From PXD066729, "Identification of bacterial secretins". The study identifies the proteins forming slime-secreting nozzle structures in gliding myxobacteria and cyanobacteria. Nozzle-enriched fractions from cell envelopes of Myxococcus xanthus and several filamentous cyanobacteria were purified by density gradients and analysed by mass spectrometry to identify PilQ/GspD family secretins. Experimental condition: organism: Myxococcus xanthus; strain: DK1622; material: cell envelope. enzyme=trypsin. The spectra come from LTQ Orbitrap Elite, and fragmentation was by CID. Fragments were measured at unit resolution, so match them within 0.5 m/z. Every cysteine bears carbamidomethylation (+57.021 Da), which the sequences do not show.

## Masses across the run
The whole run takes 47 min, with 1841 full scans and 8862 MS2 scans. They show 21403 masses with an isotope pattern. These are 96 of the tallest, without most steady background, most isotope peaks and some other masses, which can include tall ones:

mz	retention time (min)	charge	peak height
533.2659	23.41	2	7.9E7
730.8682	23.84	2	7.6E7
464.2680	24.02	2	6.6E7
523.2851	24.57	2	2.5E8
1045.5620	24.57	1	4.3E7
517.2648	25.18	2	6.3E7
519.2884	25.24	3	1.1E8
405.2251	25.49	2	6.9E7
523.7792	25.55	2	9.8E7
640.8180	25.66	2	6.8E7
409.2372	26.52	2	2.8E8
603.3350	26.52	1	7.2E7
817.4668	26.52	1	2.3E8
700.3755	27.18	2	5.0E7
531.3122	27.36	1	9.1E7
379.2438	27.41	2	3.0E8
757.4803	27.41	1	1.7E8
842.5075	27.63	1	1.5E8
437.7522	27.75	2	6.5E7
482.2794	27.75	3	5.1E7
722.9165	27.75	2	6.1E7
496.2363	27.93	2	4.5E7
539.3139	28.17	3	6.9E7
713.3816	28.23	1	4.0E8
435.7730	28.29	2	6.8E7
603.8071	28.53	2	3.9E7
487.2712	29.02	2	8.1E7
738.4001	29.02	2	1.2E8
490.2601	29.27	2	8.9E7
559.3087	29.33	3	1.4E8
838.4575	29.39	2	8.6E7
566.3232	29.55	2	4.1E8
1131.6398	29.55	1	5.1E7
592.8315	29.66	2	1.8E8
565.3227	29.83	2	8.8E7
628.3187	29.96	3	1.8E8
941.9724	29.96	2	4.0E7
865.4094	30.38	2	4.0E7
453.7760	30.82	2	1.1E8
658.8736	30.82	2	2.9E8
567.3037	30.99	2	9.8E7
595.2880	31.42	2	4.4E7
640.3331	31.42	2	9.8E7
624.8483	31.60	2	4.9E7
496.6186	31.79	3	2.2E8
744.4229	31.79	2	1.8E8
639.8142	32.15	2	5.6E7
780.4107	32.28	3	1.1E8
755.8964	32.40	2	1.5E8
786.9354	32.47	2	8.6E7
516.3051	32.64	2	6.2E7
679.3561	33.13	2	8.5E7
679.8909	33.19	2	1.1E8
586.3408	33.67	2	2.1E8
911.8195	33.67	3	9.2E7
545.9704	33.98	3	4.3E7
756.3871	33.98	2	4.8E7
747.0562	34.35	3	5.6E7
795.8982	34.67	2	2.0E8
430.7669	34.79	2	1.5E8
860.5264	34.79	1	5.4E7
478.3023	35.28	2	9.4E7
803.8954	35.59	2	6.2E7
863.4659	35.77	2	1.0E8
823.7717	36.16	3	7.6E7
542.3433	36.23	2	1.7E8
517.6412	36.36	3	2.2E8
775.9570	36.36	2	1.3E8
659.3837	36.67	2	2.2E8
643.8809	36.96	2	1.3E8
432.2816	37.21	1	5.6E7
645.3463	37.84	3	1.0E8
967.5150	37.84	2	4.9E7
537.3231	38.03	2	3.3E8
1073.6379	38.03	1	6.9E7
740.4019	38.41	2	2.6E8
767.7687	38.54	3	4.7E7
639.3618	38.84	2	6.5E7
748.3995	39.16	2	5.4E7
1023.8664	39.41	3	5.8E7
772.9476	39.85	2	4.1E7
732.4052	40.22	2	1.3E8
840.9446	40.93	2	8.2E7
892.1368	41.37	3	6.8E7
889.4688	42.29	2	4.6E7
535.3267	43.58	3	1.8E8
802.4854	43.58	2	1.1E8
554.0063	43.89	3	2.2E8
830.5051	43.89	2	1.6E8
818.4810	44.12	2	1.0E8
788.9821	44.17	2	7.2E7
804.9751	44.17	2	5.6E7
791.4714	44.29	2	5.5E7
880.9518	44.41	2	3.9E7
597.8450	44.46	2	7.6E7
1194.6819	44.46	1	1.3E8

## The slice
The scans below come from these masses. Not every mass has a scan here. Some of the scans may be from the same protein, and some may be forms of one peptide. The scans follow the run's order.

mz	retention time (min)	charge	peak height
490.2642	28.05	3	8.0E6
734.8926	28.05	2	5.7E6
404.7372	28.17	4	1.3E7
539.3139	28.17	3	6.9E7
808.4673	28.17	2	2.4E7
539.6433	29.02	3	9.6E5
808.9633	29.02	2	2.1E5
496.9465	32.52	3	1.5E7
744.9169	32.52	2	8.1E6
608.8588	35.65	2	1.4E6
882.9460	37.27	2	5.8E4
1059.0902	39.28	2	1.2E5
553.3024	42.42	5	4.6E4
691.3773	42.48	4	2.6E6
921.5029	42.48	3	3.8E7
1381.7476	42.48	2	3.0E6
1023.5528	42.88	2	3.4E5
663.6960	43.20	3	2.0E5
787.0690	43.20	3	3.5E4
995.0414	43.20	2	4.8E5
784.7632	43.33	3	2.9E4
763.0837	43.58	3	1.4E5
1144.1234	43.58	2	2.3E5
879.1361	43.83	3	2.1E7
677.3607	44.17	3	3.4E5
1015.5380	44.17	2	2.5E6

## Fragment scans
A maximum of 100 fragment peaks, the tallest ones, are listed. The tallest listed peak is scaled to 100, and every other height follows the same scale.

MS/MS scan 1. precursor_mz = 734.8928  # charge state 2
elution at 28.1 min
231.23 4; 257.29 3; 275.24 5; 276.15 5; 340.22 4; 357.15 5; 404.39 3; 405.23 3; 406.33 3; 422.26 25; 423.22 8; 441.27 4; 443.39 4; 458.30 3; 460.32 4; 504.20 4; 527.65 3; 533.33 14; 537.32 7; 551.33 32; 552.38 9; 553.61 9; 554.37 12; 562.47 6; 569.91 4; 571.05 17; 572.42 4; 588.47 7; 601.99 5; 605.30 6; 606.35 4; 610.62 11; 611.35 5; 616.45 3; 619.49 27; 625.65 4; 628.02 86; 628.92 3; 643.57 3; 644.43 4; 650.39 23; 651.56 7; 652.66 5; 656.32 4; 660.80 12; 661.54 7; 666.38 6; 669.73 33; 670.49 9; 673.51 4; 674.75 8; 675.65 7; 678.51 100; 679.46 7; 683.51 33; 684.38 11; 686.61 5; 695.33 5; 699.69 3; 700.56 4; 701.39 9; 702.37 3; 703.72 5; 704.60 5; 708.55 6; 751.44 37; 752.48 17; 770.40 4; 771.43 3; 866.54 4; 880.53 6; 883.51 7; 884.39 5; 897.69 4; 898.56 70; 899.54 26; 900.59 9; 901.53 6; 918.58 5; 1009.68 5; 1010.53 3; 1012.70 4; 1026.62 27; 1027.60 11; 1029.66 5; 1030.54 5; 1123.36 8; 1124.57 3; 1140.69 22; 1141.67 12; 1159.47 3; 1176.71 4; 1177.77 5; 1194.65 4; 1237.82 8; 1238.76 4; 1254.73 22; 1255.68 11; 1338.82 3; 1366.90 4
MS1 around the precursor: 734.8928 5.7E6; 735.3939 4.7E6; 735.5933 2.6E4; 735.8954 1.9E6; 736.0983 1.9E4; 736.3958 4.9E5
Annotation: 275.24 (y2 +KK), 422.26 (y3 +F), 551.33 (y4 +E), 650.39 (y5 +V), 751.44 (y6 +T), 898.56 (y7 +F), 1026.62 (y8 +Q), 1140.69 (y9 +N), 571.05 (y9++), 1254.73 (y10 +N), 628.02 (y10++), 678.51 (y11++ +T), 918.58 (b8), 1194.65 (b10 +EF), 257.29 (y2-H2O), 533.33 (y4-H2O), 880.53 (y7-H2O), 554.37 (b5-NH3), 701.39 (b6-NH3), 423.22 (y3 isotope), 552.38 (y4 isotope), 651.56 (y5 isotope), 702.37 (b6-NH3 isotope), 752.48 (y6 isotope), 899.54 (y7 isotope), 1027.60 (y8 isotope), 1141.67 (y9 isotope), 1255.68 (y10 isotope)
Sequence: ITNNQFTVEFKK - firm
Protein: Protein transporter, outer bacterial membrane secretin (Secretin) family (MXAN_3106, Q1D7R4, Myxococcus xanthus)

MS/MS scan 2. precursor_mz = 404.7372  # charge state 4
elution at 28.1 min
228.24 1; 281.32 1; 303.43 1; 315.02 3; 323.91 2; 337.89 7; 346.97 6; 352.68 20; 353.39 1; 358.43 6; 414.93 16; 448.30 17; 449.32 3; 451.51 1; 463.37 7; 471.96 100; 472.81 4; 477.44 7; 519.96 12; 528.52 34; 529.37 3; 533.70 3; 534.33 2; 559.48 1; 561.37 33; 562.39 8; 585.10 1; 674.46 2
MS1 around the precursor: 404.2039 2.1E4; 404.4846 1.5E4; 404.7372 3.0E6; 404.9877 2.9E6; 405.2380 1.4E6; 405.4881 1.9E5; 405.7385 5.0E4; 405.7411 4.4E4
Annotation: 358.43 (y6++), 414.93 (y7++ +L), 471.96 (y8++ +N), 315.02 (y8+++), 528.52 (y9++ +L), 352.68 (y9+++), 448.30 (b4), 561.37 (b5 +I), 674.46 (b6 +L), 337.89 (b6++), 449.32 (b4 isotope), 562.39 (b5 isotope)
Sequence: KYGVILNLRPTADR - good
Protein: Protein transporter, outer bacterial membrane secretin (Secretin) family (MXAN_3106, Q1D7R4, Myxococcus xanthus)

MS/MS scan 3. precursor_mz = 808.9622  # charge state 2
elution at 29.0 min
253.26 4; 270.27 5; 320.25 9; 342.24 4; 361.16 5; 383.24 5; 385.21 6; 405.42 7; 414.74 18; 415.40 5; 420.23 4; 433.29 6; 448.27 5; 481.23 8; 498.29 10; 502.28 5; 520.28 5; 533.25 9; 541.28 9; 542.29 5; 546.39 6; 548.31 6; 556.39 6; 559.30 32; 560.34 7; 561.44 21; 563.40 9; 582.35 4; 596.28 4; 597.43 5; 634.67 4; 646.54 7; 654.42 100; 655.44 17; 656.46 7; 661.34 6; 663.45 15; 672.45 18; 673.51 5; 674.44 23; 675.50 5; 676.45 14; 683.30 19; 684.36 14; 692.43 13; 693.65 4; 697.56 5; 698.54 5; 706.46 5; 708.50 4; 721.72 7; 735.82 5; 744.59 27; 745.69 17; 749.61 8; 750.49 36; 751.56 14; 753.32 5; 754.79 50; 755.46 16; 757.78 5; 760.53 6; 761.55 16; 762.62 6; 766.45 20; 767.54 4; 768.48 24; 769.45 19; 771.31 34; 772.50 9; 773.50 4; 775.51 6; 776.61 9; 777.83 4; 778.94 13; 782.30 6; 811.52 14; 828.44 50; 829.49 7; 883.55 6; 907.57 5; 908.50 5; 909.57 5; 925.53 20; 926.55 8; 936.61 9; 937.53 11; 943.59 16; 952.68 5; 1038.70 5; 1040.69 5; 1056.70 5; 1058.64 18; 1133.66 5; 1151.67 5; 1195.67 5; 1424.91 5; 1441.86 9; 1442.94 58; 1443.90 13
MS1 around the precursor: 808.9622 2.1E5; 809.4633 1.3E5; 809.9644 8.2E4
Relative to scan 2, the neutral mass is about 0.99 Da heavier. Shared peaks include scan 2's b4, b5, b6 and y7++.
Annotation: 361.16 (y3 +ADR), 559.30 (y5 +PT), 828.44 (y7 +LR), 414.74 (y7++), 943.59 (y8 +N[Deamidated]), 1056.70 (y9 +L), 663.45 (y12++ +GVI), 448.27 (b4), 561.44 (b5 +I), 674.44 (b6 +L), 1058.64 (b9 +N[Deamidated]LR), 1442.94 (b13), 541.28 (y5-H2O), 811.52 (y7-NH3), 925.53 (y8-H2O), 1151.67 (y10-H2O), 654.42 (y12-H2O++), 1040.69 (b9-H2O), 420.23 (a4), 646.54 (a6), 560.34 (y5 isotope), 675.50 (b6 isotope), 829.49 (y7 isotope), 1443.90 (b13 isotope)
Sequence: KYGVILN[Deamidated]LRPTADR - firm
Protein: Protein transporter, outer bacterial membrane secretin (Secretin) family (MXAN_3106, Q1D7R4, Myxococcus xanthus)

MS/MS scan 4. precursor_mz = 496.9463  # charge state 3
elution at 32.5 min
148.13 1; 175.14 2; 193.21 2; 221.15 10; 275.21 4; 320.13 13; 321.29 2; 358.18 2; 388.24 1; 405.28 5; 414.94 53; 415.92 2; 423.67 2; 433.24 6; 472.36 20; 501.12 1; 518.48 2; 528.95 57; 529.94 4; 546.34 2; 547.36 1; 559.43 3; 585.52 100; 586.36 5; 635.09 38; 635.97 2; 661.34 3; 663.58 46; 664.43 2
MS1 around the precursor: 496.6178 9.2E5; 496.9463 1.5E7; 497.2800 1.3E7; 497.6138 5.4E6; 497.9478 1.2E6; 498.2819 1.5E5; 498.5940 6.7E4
Compared with scan 3, this peptide measures about 128.09 Da lighter. Shared peaks include that scan's y5, y7++ and y12++. Moved by the same mass: that scan's b4 to 320.13 (b3 here), b5 to 433.24 (b4 here), b6 to 546.34 (b5 here).
Annotation: 175.14 (y1 +R), 559.43 (y5), 358.18 (y6++ +R), 414.94 (y7++ +L), 472.36 (y8++ +N[Deamidated]), 528.95 (y9++ +L), 585.52 (y10++ +I), 635.09 (y11++ +V), 663.58 (y12++ +G), 221.15 (b2 +YG), 320.13 (b3 +V), 433.24 (b4 +I), 546.34 (b5 +L), 661.34 (b6 +N[Deamidated]), 193.21 (a2), 405.28 (a4)
Sequence: YGVILN[Deamidated]LRPTADR - firm
Protein: Protein transporter, outer bacterial membrane secretin (Secretin) family (MXAN_3106, Q1D7R4, Myxococcus xanthus)

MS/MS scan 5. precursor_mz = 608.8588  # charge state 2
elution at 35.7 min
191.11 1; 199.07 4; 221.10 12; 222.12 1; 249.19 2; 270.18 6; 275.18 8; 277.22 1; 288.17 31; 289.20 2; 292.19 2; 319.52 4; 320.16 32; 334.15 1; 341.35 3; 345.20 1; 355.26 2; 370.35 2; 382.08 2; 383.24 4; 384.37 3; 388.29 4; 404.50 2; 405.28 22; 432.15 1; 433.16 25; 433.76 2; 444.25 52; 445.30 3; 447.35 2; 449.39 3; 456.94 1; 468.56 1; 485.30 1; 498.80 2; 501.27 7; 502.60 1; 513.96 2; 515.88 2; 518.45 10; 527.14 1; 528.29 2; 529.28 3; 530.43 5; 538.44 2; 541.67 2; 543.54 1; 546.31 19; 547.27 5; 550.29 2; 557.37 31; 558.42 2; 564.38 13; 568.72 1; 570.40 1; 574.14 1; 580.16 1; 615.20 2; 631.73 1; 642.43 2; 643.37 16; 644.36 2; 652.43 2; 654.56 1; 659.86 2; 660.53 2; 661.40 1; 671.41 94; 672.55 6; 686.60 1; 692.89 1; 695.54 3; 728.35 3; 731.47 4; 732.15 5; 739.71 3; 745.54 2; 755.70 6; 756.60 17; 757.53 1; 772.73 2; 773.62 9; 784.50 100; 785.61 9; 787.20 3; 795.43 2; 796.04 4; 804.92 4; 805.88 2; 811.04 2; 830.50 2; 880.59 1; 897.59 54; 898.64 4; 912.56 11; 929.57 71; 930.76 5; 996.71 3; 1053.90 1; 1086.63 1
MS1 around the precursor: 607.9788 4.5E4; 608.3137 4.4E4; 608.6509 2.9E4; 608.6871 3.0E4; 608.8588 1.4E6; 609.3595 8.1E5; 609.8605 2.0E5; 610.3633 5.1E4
Against scan 4, the neutral mass is about 272.11 Da lighter. Shared peaks include scan 4's b2, b3, b4 and b5. Shifted by that mass, divided by the ion's charge: scan 4's y10++ to 449.39 (y8++ here), y11++ to 498.80 (y9++ here).
Annotation: 288.17 (y3 +PTA), 444.25 (y4 +R), 557.37 (y5 +L), 671.41 (y6 +N), 784.50 (y7 +L), 897.59 (y8 +I), 449.39 (y8++), 996.71 (y9 +V), 498.80 (y9++), 221.10 (b2 +YG), 320.16 (b3 +V), 433.16 (b4 +I), 546.31 (b5 +L), 660.53 (b6 +N), 773.62 (b7 +L), 929.57 (b8 +R), 564.38 (b10++ +PT), 642.43 (b6-H2O), 643.37 (b6-NH3), 912.56 (b8-NH3), 405.28 (a4), 518.45 (y10-H2O++ or a5), 445.30 (y4 isotope), 547.27 (b5 isotope), 558.42 (y5 isotope), 644.36 (b6-NH3 isotope), 661.40 (b6 isotope), 672.55 (y6 isotope), 785.61 (y7 isotope), 898.64 (y8 isotope), 930.76 (b8 isotope)
Sequence: YGVILNLRPTA - firm
Protein: Protein transporter, outer bacterial membrane secretin (Secretin) family (MXAN_3106, Q1D7R4, Myxococcus xanthus)

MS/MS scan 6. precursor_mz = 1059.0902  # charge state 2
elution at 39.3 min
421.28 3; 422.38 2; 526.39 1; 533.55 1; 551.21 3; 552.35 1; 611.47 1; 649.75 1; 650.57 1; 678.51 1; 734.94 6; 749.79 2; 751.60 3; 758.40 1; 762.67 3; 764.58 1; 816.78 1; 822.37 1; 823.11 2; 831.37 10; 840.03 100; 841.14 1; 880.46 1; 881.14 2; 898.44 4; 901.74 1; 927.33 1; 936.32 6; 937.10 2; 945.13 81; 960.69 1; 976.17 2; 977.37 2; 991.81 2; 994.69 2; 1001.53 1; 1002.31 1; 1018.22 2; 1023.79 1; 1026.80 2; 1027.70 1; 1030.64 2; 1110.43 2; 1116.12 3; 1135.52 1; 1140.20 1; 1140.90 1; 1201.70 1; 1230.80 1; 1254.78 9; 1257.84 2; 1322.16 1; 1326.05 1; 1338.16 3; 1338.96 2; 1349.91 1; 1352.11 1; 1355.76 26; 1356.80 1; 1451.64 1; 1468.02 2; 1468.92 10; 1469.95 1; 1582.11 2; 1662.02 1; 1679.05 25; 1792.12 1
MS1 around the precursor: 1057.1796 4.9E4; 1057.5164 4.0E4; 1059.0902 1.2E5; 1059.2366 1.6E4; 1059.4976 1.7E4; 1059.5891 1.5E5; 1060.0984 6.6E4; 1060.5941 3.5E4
Compared with scan 1, this peptide measures about 648.39 Da heavier. Shared peaks include scan 1's y4, y6, y7, y8 and y10.
Annotation: 551.21 (y4), 751.60 (y6 +TV), 898.44 (y7 +F), 1026.80 (y8 +Q), 1254.78 (y10 +NN), 1355.76 (y11 +T), 1468.92 (y12 +I), 734.94 (y12++), 1679.05 (y14 +PL), 840.03 (y14++), 945.13 (y16++ +PI), 994.69 (y17++ +V), 762.67 (b7), 831.37 (y14-H2O++), 936.32 (y16-H2O++), 421.28 (b4-H2O), 552.35 (y4 isotope), 1027.70 (y8 isotope), 1356.80 (y11 isotope), 1469.95 (y12 isotope)
Sequence: EVPIPLITNNQFTVEFKK - firm
Protein: Protein transporter, outer bacterial membrane secretin (Secretin) family (MXAN_3106, Q1D7R4, Myxococcus xanthus)

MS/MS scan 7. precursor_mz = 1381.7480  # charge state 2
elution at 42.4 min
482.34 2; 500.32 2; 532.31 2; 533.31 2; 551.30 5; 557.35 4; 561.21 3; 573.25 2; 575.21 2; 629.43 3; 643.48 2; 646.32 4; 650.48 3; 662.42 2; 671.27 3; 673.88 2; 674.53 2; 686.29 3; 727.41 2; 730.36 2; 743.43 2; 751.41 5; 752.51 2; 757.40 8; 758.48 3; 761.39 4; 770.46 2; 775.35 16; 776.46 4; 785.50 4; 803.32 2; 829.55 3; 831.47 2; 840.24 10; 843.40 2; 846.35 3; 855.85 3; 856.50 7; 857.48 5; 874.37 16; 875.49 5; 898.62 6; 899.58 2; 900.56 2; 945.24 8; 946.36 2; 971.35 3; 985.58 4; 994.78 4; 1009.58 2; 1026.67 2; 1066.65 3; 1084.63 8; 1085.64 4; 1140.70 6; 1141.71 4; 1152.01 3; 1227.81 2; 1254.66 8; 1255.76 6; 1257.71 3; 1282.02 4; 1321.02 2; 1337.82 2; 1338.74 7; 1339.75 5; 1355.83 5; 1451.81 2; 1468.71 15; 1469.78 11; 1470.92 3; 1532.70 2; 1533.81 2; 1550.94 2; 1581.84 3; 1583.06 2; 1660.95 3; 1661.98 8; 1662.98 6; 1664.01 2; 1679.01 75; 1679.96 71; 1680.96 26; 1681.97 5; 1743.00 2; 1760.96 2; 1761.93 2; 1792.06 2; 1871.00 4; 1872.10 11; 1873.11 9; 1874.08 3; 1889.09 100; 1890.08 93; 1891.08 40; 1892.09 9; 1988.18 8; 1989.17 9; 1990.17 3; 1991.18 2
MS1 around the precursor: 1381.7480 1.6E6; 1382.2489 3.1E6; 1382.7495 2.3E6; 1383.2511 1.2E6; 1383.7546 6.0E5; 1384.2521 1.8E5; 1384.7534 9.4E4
Relative to scan 6, the neutral mass is about 645.32 Da heavier. Recurring here: scan 6's y7, y8, y10, y11, y12, y14, y14++ and y16++.
Annotation: 551.30 (y4), 650.48 (y5 +V), 751.41 (y6 +T), 898.62 (y7 +F), 1026.67 (y8 +Q), 1140.70 (y9 +N), 1254.66 (y10 +N), 1355.83 (y11 +T), 1468.71 (y12 +I), 1581.84 (y13 +L), 1679.01 (y14 +P), 840.24 (y14++), 1792.06 (y15 +I), 1889.09 (y16 +P), 945.24 (y16++), 1988.18 (y17 +V), 532.31 (b5), 646.32 (b7 +GG), 775.35 (b8 +E), 874.37 (b9 +V), 1084.63 (b11 +PI), 533.31 (y4-H2O), 1009.58 (y8-NH3), 1338.74 (y11-NH3), 1451.81 (y12-NH3), 1660.95 (y14-H2O), 1661.98 (y14-NH3), 1871.00 (y16-H2O), 1872.10 (y16-NH3), 757.40 (b8-H2O), 856.50 (b9-H2O), 1066.65 (b11-H2O), 752.51 (y6 isotope), 758.48 (b8-H2O isotope), 776.46 (b8 isotope), 875.49 (b9 isotope), 899.58 (y7 isotope), 1085.64 (b11 isotope), 1141.71 (y9 isotope), 1255.76 (y10 isotope), 1339.75 (y11-NH3 isotope), 1469.78 (y12 isotope), 1662.98 (y14-NH3 isotope), 1679.96 (y14 isotope), 1873.11 (y16-NH3 isotope), 1890.08 (y16 isotope), 1989.17 (y17 isotope)
Sequence: AEFLAGGEVPIPLITNNQFTVEFKK - firm
Protein: Protein transporter, outer bacterial membrane secretin (Secretin) family (MXAN_3106, Q1D7R4, Myxococcus xanthus)

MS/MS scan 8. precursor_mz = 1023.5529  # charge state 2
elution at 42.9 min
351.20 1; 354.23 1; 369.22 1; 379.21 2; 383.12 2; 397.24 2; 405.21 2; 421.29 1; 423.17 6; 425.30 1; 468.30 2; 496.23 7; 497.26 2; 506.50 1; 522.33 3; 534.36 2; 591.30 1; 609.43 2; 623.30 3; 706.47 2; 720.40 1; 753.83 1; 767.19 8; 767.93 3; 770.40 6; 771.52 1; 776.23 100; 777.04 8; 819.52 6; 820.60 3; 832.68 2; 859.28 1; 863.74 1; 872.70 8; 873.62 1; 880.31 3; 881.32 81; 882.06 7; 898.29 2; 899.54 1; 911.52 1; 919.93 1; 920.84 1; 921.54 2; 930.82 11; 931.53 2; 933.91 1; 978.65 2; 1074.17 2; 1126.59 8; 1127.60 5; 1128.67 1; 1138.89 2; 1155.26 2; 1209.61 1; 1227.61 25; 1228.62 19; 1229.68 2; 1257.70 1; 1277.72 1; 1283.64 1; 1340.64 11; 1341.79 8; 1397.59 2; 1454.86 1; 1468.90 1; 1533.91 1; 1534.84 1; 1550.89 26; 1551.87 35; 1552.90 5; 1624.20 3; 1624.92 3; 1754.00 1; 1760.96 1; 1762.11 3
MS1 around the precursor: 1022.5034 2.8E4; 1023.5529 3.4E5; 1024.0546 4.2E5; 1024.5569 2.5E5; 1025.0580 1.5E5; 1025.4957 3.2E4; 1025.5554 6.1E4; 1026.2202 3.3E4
Annotation: 423.17 (y3 +EFK), 522.33 (y4 +V), 623.30 (y5 +T), 770.40 (y6 +F), 1126.59 (y9 +NNQ), 1227.61 (y10 +T), 1340.64 (y11 +I), 1550.89 (y13 +PL), 776.23 (y13++), 832.68 (y14++ +I), 881.32 (y15++ +P), 930.82 (y16++ +V), 383.12 (b4), 496.23 (b5 +I), 706.47 (b7 +PL), 819.52 (b8 +I), 405.21 (y3-H2O), 468.30 (a5), 497.26 (b5 isotope), 771.52 (y6 isotope), 820.60 (b8 isotope), 1127.60 (y9 isotope), 1228.62 (y10 isotope), 1341.79 (y11 isotope)
Sequence: GEVPIPLITNNQFTVEFK - firm
Protein: Protein transporter, outer bacterial membrane secretin (Secretin) family (MXAN_3106, Q1D7R4, Myxococcus xanthus)

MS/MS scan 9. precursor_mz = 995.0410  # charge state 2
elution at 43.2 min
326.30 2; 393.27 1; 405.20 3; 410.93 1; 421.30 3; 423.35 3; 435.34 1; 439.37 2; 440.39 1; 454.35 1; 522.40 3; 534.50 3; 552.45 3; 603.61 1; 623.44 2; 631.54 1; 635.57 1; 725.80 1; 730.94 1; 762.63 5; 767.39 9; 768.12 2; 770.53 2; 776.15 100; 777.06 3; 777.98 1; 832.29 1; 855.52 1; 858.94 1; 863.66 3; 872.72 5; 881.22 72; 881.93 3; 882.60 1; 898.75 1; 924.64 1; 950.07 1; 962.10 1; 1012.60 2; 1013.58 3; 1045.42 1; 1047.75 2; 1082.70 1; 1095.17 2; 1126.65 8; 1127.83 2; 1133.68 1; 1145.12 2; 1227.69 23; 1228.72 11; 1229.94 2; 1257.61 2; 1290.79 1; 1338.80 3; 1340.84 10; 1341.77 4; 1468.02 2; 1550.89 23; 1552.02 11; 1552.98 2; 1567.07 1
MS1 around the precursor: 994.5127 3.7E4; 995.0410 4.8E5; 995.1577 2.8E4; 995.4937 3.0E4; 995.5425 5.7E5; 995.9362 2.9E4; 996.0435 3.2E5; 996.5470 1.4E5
Against scan 8, this peptide measures about 57.02 Da lighter. Recurring here: scan 8's y5, y6, y9, y10, y11, y13, y13++ and y15++. Shifted by that mass: that scan's b5 to 439.37 (b4 here), b8 to 762.63 (b7 here).
Annotation: 423.35 (y3 +EFK), 522.40 (y4 +V), 623.44 (y5 +T), 770.53 (y6 +F), 1012.60 (y8 +NQ), 1126.65 (y9 +N), 1227.69 (y10 +T), 1340.84 (y11 +I), 1550.89 (y13 +PL), 776.15 (y13++), 881.22 (y15++ +PI), 439.37 (b4), 762.63 (b7 +PLI), 863.66 (b8 +T), 405.20 (y3-H2O), 421.30 (b4-H2O), 1338.80 (a12), 767.39 (y13-H2O++ or y13-NH3++), 1127.83 (y9 isotope), 1228.72 (y10 isotope), 1341.77 (y11 isotope), 1552.02 (y13 isotope)
Sequence: EVPIPLITNNQFTVEFK - firm
Protein: Protein transporter, outer bacterial membrane secretin (Secretin) family (MXAN_3106, Q1D7R4, Myxococcus xanthus)

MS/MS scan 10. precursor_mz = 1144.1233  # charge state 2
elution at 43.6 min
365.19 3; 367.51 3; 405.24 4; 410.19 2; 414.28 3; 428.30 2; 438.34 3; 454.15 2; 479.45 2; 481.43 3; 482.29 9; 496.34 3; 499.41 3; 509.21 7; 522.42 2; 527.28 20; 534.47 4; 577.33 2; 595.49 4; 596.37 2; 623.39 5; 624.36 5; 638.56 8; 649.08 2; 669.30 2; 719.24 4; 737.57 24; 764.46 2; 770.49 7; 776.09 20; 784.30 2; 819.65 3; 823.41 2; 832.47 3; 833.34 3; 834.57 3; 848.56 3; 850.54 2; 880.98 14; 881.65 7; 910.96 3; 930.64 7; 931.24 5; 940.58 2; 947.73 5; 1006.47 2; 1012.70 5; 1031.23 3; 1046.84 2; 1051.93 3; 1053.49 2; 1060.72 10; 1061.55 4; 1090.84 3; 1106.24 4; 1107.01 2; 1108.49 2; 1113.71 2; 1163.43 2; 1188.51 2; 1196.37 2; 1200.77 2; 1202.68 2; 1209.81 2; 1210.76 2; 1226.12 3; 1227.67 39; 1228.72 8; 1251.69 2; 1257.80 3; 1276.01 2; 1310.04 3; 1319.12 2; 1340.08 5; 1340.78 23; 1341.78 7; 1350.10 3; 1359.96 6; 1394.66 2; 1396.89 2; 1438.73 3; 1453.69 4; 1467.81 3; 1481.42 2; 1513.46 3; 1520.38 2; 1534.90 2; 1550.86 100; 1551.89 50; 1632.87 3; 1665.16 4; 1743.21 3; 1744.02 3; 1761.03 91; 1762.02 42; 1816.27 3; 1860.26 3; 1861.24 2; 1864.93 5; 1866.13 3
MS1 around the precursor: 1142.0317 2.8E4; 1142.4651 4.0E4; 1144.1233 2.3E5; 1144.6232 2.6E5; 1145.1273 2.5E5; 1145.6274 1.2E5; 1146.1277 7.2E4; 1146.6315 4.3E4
Relative to scan 8, the neutral mass is about 241.14 Da heavier. Shared peaks include scan 8's y4, y5, y6, y10, y11, y13, y13++ and y15++. Shifted by that mass: that scan's b5 to 737.57 (b8 here), b7 to 947.73 (b10 here), b8 to 1060.72 (b11 here).
Annotation: 522.42 (y4), 623.39 (y5 +T), 770.49 (y6 +F), 1012.70 (y8 +NQ), 1227.67 (y10 +TN), 1340.78 (y11 +I), 1550.86 (y13 +PL), 776.09 (y13++), 1761.03 (y15 +PI), 880.98 (y15++), 428.30 (b5), 527.28 (b6 +V), 737.57 (b8 +PI), 834.57 (b9 +P), 947.73 (b10 +L), 1060.72 (b11 +I), 405.24 (y3-H2O), 410.19 (b5-H2O), 1257.80 (b13-H2O), 499.41 (a6), 1061.55 (b11 isotope), 1228.72 (y10 isotope), 1341.78 (y11 isotope), 1551.89 (y13 isotope), 1762.02 (y15 isotope)
Sequence: LAGGEVPIPLITNNQFTVEFK - firm
Protein: Protein transporter, outer bacterial membrane secretin (Secretin) family (MXAN_3106, Q1D7R4, Myxococcus xanthus)

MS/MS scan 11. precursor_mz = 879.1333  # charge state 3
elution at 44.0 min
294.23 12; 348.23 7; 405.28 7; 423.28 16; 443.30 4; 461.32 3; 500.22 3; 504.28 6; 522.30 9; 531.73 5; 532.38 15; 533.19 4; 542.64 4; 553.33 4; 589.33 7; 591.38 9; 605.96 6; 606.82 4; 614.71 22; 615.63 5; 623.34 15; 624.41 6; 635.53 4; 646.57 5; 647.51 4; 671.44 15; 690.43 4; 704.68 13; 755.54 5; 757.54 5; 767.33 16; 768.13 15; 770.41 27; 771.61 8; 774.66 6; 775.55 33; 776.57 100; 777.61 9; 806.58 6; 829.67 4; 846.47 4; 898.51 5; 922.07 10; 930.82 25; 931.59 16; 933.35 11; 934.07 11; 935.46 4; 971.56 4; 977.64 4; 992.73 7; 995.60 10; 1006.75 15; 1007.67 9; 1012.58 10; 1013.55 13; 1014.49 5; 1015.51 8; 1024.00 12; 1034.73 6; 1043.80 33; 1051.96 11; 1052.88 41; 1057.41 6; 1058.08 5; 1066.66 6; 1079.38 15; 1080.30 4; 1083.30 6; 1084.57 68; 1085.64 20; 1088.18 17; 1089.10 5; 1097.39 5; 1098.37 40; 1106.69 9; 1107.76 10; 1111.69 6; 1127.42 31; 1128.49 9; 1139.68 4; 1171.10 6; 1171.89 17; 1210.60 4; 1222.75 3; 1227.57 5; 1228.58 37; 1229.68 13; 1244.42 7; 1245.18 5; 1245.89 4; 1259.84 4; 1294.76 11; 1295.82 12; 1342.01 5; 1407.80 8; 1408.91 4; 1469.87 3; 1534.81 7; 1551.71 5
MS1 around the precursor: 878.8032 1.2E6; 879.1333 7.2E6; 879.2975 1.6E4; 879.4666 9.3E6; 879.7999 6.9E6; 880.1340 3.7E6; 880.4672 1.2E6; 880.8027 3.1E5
Relative to scan 7, this peptide measures about 127.10 Da lighter. Recurring here: scan 7's b5, b8 and b11. Shifted by that mass, divided by the ion's charge: scan 7's y9 to 1013.55 (y8 here), y10 to 1127.42 (y9 here), y11 to 1228.58 (y10 here), y14 to 1551.71 (y13 here), y14++ to 776.57 (y13++ here).
Annotation: 294.23 (y2 +FK), 423.28 (y3 +E), 522.30 (y4 +V), 623.34 (y5 +T), 770.41 (y6 +F), 898.51 (y7 +Q), 1013.55 (y8 +N[Deamidated]), 1127.42 (y9 +N), 1228.58 (y10 +T), 614.71 (y10++), 671.44 (y11++ +I), 1551.71 (y13 +PL), 776.57 (y13++), 930.82 (y16++ +VPI), 995.60 (y17++ +E), 1024.00 (y18++ +G), 1052.88 (y19++ +G), 1088.18 (y20++ +A), 348.23 (b3 +AEF), 461.32 (b4 +L), 532.38 (b5 +A), 589.33 (b6 +G), 775.55 (b8 +GE), 971.56 (b10 +VP), 1084.57 (b11 +I), 591.38 (b12++ +P), 1294.76 (b13 +L), 1407.80 (b14 +I), 704.68 (b14++), 933.35 (b18++), 1171.89 (b22++), 405.28 (y3-H2O), 1210.60 (y10-H2O), 1534.81 (y13-NH3), 922.07 (y16-H2O++), 443.30 (b4-H2O), 1066.66 (b11-H2O), 1098.37 (b21-H2O++), 846.47 (a9), 533.19 (b5 isotope), 624.41 (y5 isotope), 771.61 (y6 isotope), 1014.49 (y8 isotope), 1085.64 (b11 isotope), 1128.49 (y9 isotope), 1229.68 (y10 isotope), 1408.91 (b14 isotope)
Sequence: AEFLAGGEVPIPLITNN[Deamidated]QFTVEFK - tentative; alternatively AEFLAGGEVPIPLITN[Deamidated]NQFTVEFK - tentative
Protein: Protein transporter, outer bacterial membrane secretin (Secretin) family (MXAN_3106, Q1D7R4, Myxococcus xanthus)

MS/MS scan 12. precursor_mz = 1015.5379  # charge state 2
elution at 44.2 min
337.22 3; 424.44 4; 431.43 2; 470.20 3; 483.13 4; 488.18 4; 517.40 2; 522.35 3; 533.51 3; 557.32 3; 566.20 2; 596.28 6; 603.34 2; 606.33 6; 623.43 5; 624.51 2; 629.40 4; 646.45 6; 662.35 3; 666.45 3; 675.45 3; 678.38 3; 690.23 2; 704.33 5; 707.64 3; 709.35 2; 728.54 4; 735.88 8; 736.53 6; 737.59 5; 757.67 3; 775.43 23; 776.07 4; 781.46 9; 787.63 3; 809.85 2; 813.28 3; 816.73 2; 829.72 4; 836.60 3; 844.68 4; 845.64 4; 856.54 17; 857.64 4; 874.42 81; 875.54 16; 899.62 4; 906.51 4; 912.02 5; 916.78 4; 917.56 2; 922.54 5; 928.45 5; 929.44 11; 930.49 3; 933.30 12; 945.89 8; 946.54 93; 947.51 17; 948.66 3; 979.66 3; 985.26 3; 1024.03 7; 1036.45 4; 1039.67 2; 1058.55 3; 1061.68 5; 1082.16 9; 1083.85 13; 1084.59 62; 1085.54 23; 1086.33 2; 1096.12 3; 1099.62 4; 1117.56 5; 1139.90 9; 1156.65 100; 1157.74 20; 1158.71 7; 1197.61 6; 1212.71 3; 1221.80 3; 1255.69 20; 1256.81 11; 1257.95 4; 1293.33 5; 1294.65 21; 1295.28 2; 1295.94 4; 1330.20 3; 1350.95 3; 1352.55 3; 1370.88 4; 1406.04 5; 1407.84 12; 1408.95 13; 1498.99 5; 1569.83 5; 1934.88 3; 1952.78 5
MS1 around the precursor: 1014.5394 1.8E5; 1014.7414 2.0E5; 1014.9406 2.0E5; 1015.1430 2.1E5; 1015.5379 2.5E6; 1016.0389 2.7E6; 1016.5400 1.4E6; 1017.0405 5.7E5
Against scan 7, this peptide measures about 732.42 Da lighter. The peaks in common include that scan's b7, b8, b9 and b11. Shifted by that mass: that scan's y10 to 522.35 (y4 here), y11 to 623.43 (y5 here), y12 to 736.53 (y6 here), y14 to 946.54 (y8 here), y16 to 1156.65 (y10 here).
Annotation: 522.35 (y4), 623.43 (y5 +T), 736.53 (y6 +I), 946.54 (y8 +PL), 1156.65 (y10 +PI), 1255.69 (y11 +V), 1569.83 (y15), 646.45 (b7), 775.43 (b8 +E), 874.42 (b9 +V), 1084.59 (b11 +PI), 1294.65 (b13 +PL), 1407.84 (b14 +I), 606.33 (y5-NH3), 928.45 (y8-H2O), 929.44 (y8-NH3), 856.54 (b9-H2O), 624.51 (y5 isotope), 857.64 (b9-H2O isotope), 875.54 (b9 isotope), 930.49 (y8-NH3 isotope), 947.51 (y8 isotope), 1085.54 (b11 isotope), 1157.74 (y10 isotope), 1256.81 (y11 isotope)
Sequence: AEFLAGGEVPIPLITNNQF - firm
Protein: Protein transporter, outer bacterial membrane secretin (Secretin) family (MXAN_3106, Q1D7R4, Myxococcus xanthus)

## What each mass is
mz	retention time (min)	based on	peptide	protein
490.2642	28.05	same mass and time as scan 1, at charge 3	ITNNQFTVEFKK	Protein transporter, outer bacterial membrane secretin (Secretin) family (Q1D7R4)
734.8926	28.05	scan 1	ITNNQFTVEFKK	Protein transporter, outer bacterial membrane secretin (Secretin) family (Q1D7R4)
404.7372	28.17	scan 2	KYGVILNLRPTADR	Protein transporter, outer bacterial membrane secretin (Secretin) family (Q1D7R4)
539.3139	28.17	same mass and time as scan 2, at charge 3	KYGVILNLRPTADR	Protein transporter, outer bacterial membrane secretin (Secretin) family (Q1D7R4)
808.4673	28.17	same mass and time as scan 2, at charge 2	KYGVILNLRPTADR	Protein transporter, outer bacterial membrane secretin (Secretin) family (Q1D7R4)
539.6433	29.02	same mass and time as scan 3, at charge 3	KYGVILN[Deamidated]LRPTADR	Protein transporter, outer bacterial membrane secretin (Secretin) family (Q1D7R4)
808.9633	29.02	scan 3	KYGVILN[Deamidated]LRPTADR	Protein transporter, outer bacterial membrane secretin (Secretin) family (Q1D7R4)
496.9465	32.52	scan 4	YGVILN[Deamidated]LRPTADR	Protein transporter, outer bacterial membrane secretin (Secretin) family (Q1D7R4)
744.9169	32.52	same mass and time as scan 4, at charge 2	YGVILN[Deamidated]LRPTADR	Protein transporter, outer bacterial membrane secretin (Secretin) family (Q1D7R4)
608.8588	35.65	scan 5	YGVILNLRPTA	Protein transporter, outer bacterial membrane secretin (Secretin) family (Q1D7R4)
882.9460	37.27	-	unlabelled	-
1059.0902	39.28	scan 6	EVPIPLITNNQFTVEFKK	Protein transporter, outer bacterial membrane secretin (Secretin) family (Q1D7R4)
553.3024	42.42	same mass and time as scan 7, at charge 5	AEFLAGGEVPIPLITNNQFTVEFKK	Protein transporter, outer bacterial membrane secretin (Secretin) family (Q1D7R4)
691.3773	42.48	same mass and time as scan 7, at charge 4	AEFLAGGEVPIPLITNNQFTVEFKK	Protein transporter, outer bacterial membrane secretin (Secretin) family (Q1D7R4)
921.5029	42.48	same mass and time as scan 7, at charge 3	AEFLAGGEVPIPLITNNQFTVEFKK	Protein transporter, outer bacterial membrane secretin (Secretin) family (Q1D7R4)
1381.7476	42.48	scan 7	AEFLAGGEVPIPLITNNQFTVEFKK	Protein transporter, outer bacterial membrane secretin (Secretin) family (Q1D7R4)
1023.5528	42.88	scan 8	GEVPIPLITNNQFTVEFK	Protein transporter, outer bacterial membrane secretin (Secretin) family (Q1D7R4)
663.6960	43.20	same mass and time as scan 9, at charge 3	EVPIPLITNNQFTVEFK	Protein transporter, outer bacterial membrane secretin (Secretin) family (Q1D7R4)
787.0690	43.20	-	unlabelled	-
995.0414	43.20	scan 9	EVPIPLITNNQFTVEFK	Protein transporter, outer bacterial membrane secretin (Secretin) family (Q1D7R4)
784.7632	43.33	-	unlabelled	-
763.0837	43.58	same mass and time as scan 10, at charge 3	LAGGEVPIPLITNNQFTVEFK	Protein transporter, outer bacterial membrane secretin (Secretin) family (Q1D7R4)
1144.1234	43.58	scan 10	LAGGEVPIPLITNNQFTVEFK	Protein transporter, outer bacterial membrane secretin (Secretin) family (Q1D7R4)
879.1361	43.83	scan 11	AEFLAGGEVPIPLITNN[Deamidated]QFTVEFK (site uncertain)	Protein transporter, outer bacterial membrane secretin (Secretin) family (Q1D7R4)
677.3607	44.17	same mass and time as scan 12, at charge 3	AEFLAGGEVPIPLITNNQF	Protein transporter, outer bacterial membrane secretin (Secretin) family (Q1D7R4)
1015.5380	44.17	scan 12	AEFLAGGEVPIPLITNNQF	Protein transporter, outer bacterial membrane secretin (Secretin) family (Q1D7R4)

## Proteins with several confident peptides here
- Scans 1, 2, 3, 4, 5, 6, 7, 8, 9, 10, 11 and 12: 11 peptides of Protein transporter, outer bacterial membrane secretin (Secretin) family (MXAN_3106, Q1D7R4, Myxococcus xanthus). These scans cover residues 314-351 of its 482 residues.